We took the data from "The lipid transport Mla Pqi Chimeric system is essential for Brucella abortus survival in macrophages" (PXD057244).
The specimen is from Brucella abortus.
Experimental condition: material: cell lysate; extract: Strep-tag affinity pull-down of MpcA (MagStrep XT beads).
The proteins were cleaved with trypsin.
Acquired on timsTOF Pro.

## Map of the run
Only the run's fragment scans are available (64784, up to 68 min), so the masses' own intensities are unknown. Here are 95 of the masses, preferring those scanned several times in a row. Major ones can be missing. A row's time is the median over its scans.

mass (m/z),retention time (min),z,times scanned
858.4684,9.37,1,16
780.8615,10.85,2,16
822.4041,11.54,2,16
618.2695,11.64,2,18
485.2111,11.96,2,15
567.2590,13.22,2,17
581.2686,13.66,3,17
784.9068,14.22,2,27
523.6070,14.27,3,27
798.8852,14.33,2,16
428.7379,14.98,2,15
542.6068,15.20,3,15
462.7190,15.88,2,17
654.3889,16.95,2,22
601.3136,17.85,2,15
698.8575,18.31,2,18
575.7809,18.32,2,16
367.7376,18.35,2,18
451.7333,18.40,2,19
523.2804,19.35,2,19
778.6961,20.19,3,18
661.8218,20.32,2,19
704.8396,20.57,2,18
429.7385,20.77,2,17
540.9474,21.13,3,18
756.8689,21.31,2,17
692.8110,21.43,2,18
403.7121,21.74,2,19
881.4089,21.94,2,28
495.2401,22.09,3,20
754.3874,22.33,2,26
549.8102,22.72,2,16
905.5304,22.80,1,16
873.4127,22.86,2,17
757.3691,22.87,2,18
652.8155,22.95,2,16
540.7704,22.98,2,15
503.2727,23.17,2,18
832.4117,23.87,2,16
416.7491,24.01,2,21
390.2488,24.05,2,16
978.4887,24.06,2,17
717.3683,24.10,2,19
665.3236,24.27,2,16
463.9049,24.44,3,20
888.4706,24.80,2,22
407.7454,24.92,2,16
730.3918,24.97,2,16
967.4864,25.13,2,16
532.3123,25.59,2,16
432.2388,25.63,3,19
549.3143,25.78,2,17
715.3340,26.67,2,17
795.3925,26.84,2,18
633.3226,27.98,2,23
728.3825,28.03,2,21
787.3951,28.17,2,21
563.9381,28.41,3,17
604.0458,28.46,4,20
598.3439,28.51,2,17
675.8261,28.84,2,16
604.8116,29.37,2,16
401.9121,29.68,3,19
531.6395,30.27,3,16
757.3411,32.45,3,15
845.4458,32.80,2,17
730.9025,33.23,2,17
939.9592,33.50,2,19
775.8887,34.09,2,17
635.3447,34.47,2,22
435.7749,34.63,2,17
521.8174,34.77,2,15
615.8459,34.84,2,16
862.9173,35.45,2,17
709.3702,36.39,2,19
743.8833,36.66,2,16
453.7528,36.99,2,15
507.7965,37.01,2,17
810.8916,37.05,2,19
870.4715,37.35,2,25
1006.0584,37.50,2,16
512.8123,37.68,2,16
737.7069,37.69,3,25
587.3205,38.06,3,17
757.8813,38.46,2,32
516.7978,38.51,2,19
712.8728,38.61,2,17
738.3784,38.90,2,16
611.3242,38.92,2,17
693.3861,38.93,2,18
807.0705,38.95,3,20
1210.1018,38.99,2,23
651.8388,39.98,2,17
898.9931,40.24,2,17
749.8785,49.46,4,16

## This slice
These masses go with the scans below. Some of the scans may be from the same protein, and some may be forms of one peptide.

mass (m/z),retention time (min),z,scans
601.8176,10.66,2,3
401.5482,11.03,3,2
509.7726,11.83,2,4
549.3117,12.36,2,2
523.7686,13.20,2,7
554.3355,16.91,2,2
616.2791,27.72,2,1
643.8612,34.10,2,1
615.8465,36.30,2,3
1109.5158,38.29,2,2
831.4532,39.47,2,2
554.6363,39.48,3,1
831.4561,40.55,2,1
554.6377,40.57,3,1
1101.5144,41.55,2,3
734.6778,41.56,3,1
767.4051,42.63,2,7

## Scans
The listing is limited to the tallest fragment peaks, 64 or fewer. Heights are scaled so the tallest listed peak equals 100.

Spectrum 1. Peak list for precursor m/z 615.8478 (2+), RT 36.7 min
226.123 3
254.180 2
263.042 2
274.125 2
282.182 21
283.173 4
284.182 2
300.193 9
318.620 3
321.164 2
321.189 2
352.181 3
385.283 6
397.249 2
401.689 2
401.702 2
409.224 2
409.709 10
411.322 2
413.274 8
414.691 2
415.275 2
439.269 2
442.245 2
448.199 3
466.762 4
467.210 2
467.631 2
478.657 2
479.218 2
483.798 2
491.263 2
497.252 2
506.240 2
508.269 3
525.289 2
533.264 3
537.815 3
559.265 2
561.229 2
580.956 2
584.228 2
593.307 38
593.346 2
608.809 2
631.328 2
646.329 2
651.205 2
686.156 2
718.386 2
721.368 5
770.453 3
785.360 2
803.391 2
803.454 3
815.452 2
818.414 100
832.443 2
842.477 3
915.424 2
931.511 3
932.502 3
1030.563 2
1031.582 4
Putative peptide: ISVLPQPSFSR
Match confidence: near certain, 99%
Explained peaks: 409.22 y3; 593.31 y5; 721.37 y6; 818.41 y7; 409.71 y7(2+); 931.51 y8; 1030.56 y9; 300.19 b3; 413.27 b4; 479.22 y4-NH3; 352.18 y6-H2O(2+); 282.18 b3-H2O; 385.28 a4; 397.25 internal SVLP

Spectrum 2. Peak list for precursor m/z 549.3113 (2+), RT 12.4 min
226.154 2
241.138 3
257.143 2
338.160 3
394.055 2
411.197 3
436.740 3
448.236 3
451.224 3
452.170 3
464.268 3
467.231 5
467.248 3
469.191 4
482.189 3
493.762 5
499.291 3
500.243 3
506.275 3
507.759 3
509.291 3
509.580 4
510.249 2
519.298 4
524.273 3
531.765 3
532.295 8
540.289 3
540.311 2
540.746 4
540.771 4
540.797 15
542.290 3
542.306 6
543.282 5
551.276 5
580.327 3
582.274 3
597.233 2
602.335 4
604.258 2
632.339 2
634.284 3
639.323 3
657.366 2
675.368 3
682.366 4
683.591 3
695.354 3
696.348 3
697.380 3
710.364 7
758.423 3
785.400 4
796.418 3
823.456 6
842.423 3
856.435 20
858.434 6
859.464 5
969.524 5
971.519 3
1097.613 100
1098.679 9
Putative peptide: KLAEHMLQK
Match confidence: near certain, 99%
Explained peaks: 519.30 y4; 785.40 y6; 856.44 y7; 969.52 y8; 710.36 b6; 823.46 b7; 639.32 y5-NH3; 467.25 b8-H2O(2+); 540.31 parent-H2O(2+); 540.80 parent-NH3(2+); 1097.61 parent

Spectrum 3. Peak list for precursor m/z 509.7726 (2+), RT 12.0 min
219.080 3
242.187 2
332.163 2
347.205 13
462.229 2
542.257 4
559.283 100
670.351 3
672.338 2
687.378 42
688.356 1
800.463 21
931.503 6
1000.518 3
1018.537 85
Putative peptide: no reliable match

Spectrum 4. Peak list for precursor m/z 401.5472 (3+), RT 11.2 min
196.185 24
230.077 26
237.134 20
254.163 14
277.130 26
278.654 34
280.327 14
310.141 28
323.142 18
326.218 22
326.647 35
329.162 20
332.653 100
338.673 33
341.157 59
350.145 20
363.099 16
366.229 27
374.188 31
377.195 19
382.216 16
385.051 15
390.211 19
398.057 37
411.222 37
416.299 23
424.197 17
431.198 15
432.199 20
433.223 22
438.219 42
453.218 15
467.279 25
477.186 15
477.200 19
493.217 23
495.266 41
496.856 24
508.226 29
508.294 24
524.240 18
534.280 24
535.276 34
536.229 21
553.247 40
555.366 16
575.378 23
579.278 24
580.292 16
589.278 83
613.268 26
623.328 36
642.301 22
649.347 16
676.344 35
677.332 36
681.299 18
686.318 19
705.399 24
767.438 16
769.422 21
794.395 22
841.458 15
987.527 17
Putative peptide: RDGHSQLVYK
Match confidence: likely, 80%
Explained peaks: 329.16 b3; 553.25 b5; 277.13 b5(2+); 681.30 b6; 341.16 b6(2+); 794.40 b7; 536.23 b5-NH3

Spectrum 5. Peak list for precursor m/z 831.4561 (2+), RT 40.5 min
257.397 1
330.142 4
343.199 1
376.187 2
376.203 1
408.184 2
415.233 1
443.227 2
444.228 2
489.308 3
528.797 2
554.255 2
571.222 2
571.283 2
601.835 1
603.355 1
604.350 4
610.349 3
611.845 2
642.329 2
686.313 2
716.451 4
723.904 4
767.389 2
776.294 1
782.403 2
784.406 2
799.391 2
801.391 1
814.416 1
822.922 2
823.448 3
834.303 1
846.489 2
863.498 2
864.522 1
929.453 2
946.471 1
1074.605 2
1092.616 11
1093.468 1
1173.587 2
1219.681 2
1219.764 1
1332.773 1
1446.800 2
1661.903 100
Putative peptide: SQNLQDLFLNSVRK
Match confidence: near certain, 99%
Explained peaks: 489.31 y4; 603.36 y5; 716.45 y6; 863.50 y7; 1219.68 y10; 610.35 y10(2+); 1332.77 y11; 1446.80 y12; 723.90 y12(2+); 330.14 b3; 443.23 b4; 571.28 b5; 686.31 b6; 799.39 b7; 946.47 b8; 1173.59 b10; 846.49 y7-NH3; 1074.61 y9-NH3; 601.84 y10-NH3(2+); 554.26 b5-NH3; 929.45 b8-NH3; 415.23 a4; 822.92 parent-NH3(2+); 1661.90 parent; 376.19 internal DLF

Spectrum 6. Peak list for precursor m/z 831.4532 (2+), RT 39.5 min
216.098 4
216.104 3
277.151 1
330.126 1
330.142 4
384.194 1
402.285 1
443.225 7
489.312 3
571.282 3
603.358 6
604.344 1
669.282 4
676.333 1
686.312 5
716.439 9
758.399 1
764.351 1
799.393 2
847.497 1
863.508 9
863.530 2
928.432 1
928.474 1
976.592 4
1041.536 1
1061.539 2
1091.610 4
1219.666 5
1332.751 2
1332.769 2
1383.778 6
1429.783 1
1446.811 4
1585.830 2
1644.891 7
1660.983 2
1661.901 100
The same precursor as scan 5. The peaks in common include that scan's b7, y4, y5, y6, y7, y10, y11 and y12.
Putative peptide: SQNLQDLFLNSVRK
Match confidence: near certain, 99%
Explained peaks: 402.29 y3; 489.31 y4; 603.36 y5; 716.44 y6; 863.51 y7; 976.59 y8; 1091.61 y9; 1219.67 y10; 1332.77 y11; 1446.81 y12; 216.10 b2; 330.14 b3; 443.23 b4; 571.28 b5; 686.31 b6; 799.39 b7; 758.40 b13(2+); 1429.78 y12-NH3; 669.28 b6-NH3; 1041.54 b9-H2O; 1661.90 parent

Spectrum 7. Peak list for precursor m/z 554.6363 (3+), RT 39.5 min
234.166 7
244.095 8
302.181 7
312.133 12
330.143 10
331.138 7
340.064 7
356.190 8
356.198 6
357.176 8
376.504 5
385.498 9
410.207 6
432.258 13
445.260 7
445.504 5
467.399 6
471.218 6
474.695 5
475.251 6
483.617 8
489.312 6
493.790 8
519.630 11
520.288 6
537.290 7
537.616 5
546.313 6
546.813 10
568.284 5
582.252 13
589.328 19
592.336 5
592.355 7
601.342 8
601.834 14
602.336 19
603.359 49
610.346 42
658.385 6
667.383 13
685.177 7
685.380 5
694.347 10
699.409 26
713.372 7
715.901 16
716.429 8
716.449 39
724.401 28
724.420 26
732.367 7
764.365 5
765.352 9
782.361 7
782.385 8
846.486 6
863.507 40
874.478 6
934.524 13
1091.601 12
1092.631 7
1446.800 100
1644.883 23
Same neutral mass as scan 6, at another charge and at about the same time. Recurring here: that scan's b3, y4, y5, y6, y7, y9 and y12.
Putative peptide: SQNLQDLFLNSVRK
Match confidence: near certain, 99%
Explained peaks: 489.31 y4; 603.36 y5; 302.18 y5(2+); 716.45 y6; 863.51 y7; 432.26 y7(2+); 1091.60 y9; 546.31 y9(2+); 610.35 y10(2+); 1446.80 y12; 330.14 b3; 699.41 y6-NH3; 846.49 y7-NH3; 601.34 y10-H2O(2+); 601.83 y10-NH3(2+); 312.13 b3-H2O; 782.36 b7-NH3; 356.19 internal QNL; 357.18 internal LQD; 471.22 internal NLQD; 602.34 y10-NH3(2+) M+1

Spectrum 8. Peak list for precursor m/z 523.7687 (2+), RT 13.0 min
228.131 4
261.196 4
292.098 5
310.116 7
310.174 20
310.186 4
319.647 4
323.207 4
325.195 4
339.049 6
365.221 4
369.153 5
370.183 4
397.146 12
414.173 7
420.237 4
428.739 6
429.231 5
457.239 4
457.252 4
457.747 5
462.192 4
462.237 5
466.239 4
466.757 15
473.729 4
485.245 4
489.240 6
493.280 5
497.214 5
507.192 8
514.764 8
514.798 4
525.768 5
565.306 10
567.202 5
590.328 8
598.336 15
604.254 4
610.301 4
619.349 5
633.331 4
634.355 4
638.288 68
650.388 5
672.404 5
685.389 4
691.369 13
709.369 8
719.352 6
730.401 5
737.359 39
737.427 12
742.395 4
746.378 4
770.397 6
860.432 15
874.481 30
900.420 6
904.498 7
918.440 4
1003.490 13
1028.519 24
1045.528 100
Putative peptide: DGHSQLVYK
Match confidence: near certain, 99%
Explained peaks: 310.17 y2; 650.39 y5; 737.43 y6; 874.48 y7; 310.12 b3; 397.15 b4; 638.29 b6; 319.65 b6(2+); 737.36 b7; 900.42 b8; 428.74 y7-H2O(2+); 429.23 y7-NH3(2+); 457.25 y8-H2O(2+); 457.75 y8-NH3(2+); 507.19 b5-H2O; 719.35 b7-H2O; 369.15 a4; 514.76 parent-H2O(2+); 466.24 internal HSQL

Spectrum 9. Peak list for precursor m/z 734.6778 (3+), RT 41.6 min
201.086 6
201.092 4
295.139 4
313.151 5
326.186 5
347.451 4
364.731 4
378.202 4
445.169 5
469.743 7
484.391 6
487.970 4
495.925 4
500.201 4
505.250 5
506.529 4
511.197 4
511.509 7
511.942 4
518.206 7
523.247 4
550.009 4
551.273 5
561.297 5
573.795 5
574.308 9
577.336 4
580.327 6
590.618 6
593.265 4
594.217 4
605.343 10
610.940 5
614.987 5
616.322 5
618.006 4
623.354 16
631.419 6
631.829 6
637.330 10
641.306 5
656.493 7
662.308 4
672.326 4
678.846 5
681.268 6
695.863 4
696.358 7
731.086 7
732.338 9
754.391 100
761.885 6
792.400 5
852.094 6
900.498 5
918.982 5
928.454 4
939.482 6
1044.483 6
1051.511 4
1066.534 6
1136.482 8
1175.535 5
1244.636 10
Putative peptide: HAISTIMPSQPVQMFEGEEA
Match confidence: very likely, 90%
Explained peaks: 681.27 y6; 1136.48 y10; 623.35 b6; 754.39 b7; 469.74 b9(2+); 1066.53 b10; 631.83 b12(2+); 695.86 b13(2+); 201.09 y2-H2O; 605.34 b6-H2O; 573.80 b11-NH3(2+); 1244.64 b12-H2O; 295.14 internal PSQ-H2O; 313.15 internal PSQ; 637.33 internal PSQPVQ; 732.34 internal PVQMFE

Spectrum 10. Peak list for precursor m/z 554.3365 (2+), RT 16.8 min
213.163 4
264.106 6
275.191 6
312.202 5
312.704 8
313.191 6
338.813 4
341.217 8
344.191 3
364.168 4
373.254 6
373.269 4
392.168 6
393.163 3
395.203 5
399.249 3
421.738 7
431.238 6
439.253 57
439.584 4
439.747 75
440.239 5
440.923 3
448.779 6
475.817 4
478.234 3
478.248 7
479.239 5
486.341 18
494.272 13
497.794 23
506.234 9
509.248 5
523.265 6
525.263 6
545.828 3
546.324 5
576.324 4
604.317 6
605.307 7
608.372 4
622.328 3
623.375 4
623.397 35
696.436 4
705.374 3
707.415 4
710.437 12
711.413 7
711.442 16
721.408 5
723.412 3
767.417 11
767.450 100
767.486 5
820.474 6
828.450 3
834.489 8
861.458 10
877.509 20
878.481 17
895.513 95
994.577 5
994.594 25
Putative peptide: LVQGSHIVVR
Match confidence: near certain, 99%
Explained peaks: 373.25 y3; 486.34 y4; 623.40 y5; 312.20 y5(2+); 710.44 y6; 767.45 y7; 895.51 y8; 994.58 y9; 497.79 y9(2+); 213.16 b2; 341.22 b3; 622.33 b6; 834.49 b8; 877.51 y8-H2O; 878.48 y8-NH3; 439.25 y8-H2O(2+); 439.75 y8-NH3(2+); 604.32 b6-H2O; 605.31 b6-NH3; 545.83 parent-NH3(2+); 395.20 internal GSHI

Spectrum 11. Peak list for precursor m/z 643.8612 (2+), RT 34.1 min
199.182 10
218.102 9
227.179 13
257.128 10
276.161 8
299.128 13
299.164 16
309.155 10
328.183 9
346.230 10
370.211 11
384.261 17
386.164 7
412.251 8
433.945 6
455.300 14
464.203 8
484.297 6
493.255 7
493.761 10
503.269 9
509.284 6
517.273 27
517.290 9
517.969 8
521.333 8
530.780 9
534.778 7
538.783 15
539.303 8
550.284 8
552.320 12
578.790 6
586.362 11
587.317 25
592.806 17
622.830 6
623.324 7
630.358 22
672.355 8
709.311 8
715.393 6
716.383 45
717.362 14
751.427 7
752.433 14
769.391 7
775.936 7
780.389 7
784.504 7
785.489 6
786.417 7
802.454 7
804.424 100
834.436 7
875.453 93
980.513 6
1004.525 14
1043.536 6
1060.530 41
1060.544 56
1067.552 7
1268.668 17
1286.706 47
Putative peptide: LLGQASSLGDLGR
Match confidence: near certain, 99%
Explained peaks: 517.27 y5; 630.36 y6; 804.42 y8; 875.45 y9; 1060.54 y11; 530.78 y11(2+); 587.32 y12(2+); 227.18 b2; 412.25 b4; 786.42 y8-H2O; 493.26 y10-H2O(2+); 552.32 b6-H2O; 752.43 b8-H2O; 199.18 a2; 384.26 a4; 1286.71 parent; 370.21 internal LGQA

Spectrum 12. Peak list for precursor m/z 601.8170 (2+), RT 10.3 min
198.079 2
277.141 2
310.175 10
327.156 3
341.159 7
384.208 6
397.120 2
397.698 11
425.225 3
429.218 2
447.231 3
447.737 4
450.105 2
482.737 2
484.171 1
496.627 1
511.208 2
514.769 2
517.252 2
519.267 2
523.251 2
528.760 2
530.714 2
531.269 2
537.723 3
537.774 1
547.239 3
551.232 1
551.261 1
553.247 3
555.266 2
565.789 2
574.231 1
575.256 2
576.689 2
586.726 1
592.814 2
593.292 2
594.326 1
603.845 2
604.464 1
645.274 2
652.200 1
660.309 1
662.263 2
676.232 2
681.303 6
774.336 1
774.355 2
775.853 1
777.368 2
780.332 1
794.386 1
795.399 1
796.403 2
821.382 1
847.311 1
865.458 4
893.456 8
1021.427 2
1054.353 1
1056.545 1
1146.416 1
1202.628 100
Against scan 8, this peptide measures about 156.10 Da heavier. The peaks in common include scan 8's y2. Shifted by that mass, divided by the ion's charge: scan 8's b4 to 553.25 (b5 here), b6 to 794.39 (b7 here), b6(2+) to 397.70 (b7(2+) here), b7 to 893.46 (b8 here).
Putative peptide: RDGHSQLVYK
Match confidence: near certain, 99%
Explained peaks: 310.18 y2; 553.25 b5; 681.30 b6; 341.16 b6(2+); 794.39 b7; 397.70 b7(2+); 893.46 b8; 447.23 b8(2+); 528.76 b9(2+); 777.37 b7-NH3; 865.46 a8; 592.81 parent-H2O(2+); 1202.63 parent

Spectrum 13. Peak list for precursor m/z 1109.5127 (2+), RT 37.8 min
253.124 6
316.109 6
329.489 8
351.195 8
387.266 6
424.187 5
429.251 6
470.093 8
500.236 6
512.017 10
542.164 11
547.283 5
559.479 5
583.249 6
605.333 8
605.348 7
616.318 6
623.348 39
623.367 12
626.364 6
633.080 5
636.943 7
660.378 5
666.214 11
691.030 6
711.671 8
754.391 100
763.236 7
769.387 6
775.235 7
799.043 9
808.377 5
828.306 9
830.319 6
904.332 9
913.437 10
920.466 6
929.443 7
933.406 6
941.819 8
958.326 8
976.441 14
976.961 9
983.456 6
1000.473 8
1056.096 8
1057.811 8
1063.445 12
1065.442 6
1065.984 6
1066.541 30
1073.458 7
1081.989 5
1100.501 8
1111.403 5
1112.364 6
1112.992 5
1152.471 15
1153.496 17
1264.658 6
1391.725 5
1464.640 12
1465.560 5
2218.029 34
Compared with scan 9, this peptide measures about 16.00 Da heavier. Shared peaks include that scan's b6, b7 and b10. Shifted by that mass: that scan's y10 to 1152.47.
Putative peptide: HAISTIMPSQPVQM(+15.99)FEGEEA
Match confidence: very likely, 90%
Explained peaks: 828.31 y7; 1152.47 y10; 1464.64 y13; 623.35 b6; 754.39 b7; 1066.54 b10; 769.39 b14(2+); 1000.47 b18(2+); 605.35 b6-H2O; 920.47 b9-H2O; 1100.50 parent-H2O(2+); 2218.03 parent

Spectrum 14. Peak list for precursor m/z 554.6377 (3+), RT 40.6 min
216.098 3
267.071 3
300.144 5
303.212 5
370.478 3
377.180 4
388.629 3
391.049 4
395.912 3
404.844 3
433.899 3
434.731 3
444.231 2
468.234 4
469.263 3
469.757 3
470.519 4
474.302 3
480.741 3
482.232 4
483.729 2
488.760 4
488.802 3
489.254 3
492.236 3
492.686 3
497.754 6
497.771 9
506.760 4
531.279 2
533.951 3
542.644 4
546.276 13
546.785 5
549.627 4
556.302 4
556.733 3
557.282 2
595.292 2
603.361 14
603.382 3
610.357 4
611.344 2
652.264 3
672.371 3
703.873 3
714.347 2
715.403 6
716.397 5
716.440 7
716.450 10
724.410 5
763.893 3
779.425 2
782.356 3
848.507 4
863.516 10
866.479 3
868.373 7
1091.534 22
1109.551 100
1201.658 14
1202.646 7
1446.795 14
Same neutral mass as scan 6, at another charge. Shared peaks include that scan's b2, y5, y6, y7 and y12.
Putative peptide: SQNLQDLFLNSVRK
Match confidence: very likely, 90%
Explained peaks: 303.21 y2; 603.36 y5; 716.44 y6; 863.52 y7; 488.80 y8(2+); 1446.80 y12; 216.10 b2; 1201.66 y10-H2O; 1202.65 y10-NH3; 715.40 y12-NH3(2+); 779.43 y13-NH3(2+); 782.36 b7-NH3

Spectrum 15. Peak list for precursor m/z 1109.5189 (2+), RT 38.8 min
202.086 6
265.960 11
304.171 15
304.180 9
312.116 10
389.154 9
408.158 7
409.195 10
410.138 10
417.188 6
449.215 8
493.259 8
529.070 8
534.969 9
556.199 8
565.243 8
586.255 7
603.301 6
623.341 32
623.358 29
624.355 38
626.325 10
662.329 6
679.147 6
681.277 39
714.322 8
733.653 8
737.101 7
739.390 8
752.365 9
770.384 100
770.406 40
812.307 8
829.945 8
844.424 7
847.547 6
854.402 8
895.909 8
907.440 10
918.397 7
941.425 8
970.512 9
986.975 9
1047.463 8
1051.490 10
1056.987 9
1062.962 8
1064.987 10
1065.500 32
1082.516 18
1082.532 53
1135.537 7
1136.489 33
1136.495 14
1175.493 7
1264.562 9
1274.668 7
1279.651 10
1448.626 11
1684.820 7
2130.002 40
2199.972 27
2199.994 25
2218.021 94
Compared with scan 9, this peptide measures about 16.01 Da heavier. Shared peaks include that scan's b6, y6 and y10. Moved by the same mass: scan 9's b10 to 1082.53.
Putative peptide: HAISTIM(+15.99)PSQPVQMFEGEEA
Match confidence: very likely, 90%
Explained peaks: 681.28 y6; 812.31 y7; 1136.50 y10; 1264.56 y11; 1448.63 y13; 623.36 b6; 770.38 b7; 1082.53 b10; 1684.82 b15; 907.44 b16(2+); 1064.99 b19(2+); 304.18 b3-H2O; 752.37 b7-H2O; 1065.50 b10-NH3; 2218.02 parent; 408.16 internal MFE; 603.30 internal PVQMF

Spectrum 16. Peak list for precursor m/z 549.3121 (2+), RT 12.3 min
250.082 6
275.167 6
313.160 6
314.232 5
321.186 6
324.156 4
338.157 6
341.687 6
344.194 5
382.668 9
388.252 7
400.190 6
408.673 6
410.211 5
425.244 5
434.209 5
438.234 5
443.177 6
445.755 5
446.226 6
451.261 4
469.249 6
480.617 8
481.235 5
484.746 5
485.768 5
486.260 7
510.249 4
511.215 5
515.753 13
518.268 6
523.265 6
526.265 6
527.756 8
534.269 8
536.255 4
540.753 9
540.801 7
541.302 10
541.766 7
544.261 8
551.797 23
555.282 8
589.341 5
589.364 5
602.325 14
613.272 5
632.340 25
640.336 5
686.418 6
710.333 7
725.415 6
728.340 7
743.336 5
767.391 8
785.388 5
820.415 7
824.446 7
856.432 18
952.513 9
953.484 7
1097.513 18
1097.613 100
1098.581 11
Putative peptide: KLAEHMLQK
Match confidence: very likely, 90%
Explained peaks: 275.17 y2; 388.25 y3; 785.39 y6; 856.43 y7; 767.39 y6-H2O; 425.24 b4-NH3; 540.80 parent-NH3(2+); 1097.61 parent

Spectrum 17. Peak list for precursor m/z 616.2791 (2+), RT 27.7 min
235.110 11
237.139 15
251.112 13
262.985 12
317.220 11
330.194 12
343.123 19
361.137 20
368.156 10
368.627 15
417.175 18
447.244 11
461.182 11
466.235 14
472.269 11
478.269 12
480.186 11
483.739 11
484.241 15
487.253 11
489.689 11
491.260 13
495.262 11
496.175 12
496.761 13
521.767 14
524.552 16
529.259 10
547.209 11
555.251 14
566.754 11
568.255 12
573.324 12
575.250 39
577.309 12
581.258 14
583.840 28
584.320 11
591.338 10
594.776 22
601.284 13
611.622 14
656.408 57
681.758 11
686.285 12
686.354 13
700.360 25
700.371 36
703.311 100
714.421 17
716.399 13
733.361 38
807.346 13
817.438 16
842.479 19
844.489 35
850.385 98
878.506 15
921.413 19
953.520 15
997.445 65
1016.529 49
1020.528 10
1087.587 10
Putative peptide: AYFFQNNDGR
Match confidence: very likely, 90%
Explained peaks: 575.25 y5; 703.31 y6; 850.39 y7; 997.45 y8; 235.11 b2; 686.29 y6-NH3; 417.18 y7-NH3(2+)

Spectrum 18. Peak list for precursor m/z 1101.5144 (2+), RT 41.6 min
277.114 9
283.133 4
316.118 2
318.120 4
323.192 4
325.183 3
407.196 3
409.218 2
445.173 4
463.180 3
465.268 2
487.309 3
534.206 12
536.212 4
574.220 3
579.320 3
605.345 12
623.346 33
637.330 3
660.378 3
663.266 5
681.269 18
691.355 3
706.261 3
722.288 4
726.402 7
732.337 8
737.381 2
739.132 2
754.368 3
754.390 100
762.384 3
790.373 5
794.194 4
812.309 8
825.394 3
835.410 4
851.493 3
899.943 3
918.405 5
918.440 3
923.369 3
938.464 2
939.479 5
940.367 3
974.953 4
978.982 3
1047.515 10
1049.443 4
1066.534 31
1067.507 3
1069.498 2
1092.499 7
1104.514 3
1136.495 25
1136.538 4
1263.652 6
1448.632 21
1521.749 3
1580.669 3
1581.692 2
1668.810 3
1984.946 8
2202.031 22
The same neutral mass as scan 9, at another charge and at about the same time. The peaks in common include scan 9's b6, b7, b10, y6 and y10.
Putative peptide: HAISTIMPSQPVQMFEGEEA
Match confidence: very likely, 90%
Explained peaks: 534.21 y5; 681.27 y6; 812.31 y7; 940.37 y8; 1136.50 y10; 1448.63 y13; 409.22 b4; 623.35 b6; 754.39 b7; 938.46 b9; 1066.53 b10; 1521.75 b14; 1668.81 b15; 663.27 y6-H2O; 605.35 b6-H2O; 1092.50 parent-H2O(2+); 325.18 internal QPV; 463.18 internal FEGE; 536.21 internal QMFE; 637.33 internal PSQPVQ; 732.34 internal PVQMFE

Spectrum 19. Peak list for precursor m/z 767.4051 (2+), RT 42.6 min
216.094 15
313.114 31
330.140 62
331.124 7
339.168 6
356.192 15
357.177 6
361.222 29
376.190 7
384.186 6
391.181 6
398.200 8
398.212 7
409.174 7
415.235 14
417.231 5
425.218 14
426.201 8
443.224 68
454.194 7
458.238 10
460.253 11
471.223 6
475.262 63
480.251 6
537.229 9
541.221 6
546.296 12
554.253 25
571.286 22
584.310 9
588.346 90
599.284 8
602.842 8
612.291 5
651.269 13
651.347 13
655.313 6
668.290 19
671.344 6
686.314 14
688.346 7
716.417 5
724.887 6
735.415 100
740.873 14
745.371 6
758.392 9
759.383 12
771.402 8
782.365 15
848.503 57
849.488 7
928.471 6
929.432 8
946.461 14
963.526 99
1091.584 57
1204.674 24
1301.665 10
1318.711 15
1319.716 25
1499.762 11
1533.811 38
Compared with scan 7, the neutral mass is about 128.09 Da lighter. Recurring here: that scan's b3. Shifted by that mass: scan 7's y4 to 361.22 (y3 here), y5 to 475.26 (y4 here), y6 to 588.35 (y5 here), y7 to 735.42 (y6 here), y9 to 963.53 (y8 here).
Putative peptide: SQNLQDLFLNSVR
Match confidence: near certain, 99%
Explained peaks: 361.22 y3; 475.26 y4; 588.35 y5; 735.42 y6; 848.50 y7; 963.53 y8; 1091.58 y9; 546.30 y9(2+); 1204.67 y10; 602.84 y10(2+); 1318.71 y11; 216.09 b2; 330.14 b3; 443.22 b4; 571.29 b5; 686.31 b6; 946.46 b8; 458.24 y4-NH3; 651.35 y11-NH3(2+); 313.11 b3-NH3; 425.22 b4-H2O; 426.20 b4-NH3; 554.25 b5-NH3; 668.29 b6-H2O; 782.37 b7-NH3; 929.43 b8-NH3; 758.39 parent-H2O(2+); 1533.81 parent; 356.19 internal QNL; 357.18 internal LQD; 376.19 internal DLF; 471.22 internal NLQD; 1319.72 y11 M+1

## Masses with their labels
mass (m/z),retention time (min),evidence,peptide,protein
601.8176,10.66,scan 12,RDGHSQLVYK,hfq
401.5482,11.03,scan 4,RDGHSQLVYK (uncertain),"hfq, if the peptide is right"
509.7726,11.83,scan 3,not assigned,-
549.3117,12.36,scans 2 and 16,KLAEHMLQK,glpD
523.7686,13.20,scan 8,DGHSQLVYK,hfq
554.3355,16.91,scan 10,LVQGSHIVVR,glpD
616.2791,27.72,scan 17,AYFFQNNDGR,glpD
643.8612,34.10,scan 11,LLGQASSLGDLGR,glpD
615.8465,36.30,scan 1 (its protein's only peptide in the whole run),ISVLPQPSFSR,Probable queuosine precursor transporter (Q57AP3) (rests on one peptide)
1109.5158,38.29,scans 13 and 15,HAISTIM(+15.99)PSQPVQMFEGEEA,hfq
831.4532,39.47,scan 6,SQNLQDLFLNSVRK,hfq
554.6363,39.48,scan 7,SQNLQDLFLNSVRK,hfq
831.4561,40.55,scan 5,SQNLQDLFLNSVRK,hfq
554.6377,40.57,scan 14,SQNLQDLFLNSVRK,hfq
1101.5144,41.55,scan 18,HAISTIMPSQPVQMFEGEEA,hfq
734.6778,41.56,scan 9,HAISTIMPSQPVQMFEGEEA,hfq
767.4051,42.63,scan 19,SQNLQDLFLNSVR,hfq

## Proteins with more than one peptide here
- Scans 2, 10, 11, 16 and 17: 4 peptides of Glycerol-3-phosphate dehydrogenase (glpD, Q57FH8). These scans cover residues 235-244, 252-261, 367-375 and 436-448 of its 503 residues.
- Scans 5, 6, 7, 8, 9, 12, 13, 14, 15, 18 and 19: 5 peptides of RNA-binding protein Hfq (hfq, P0C107). These scans cover residues 5-18 and 49-78 of its 78 residues. Scan 4 may belong here too.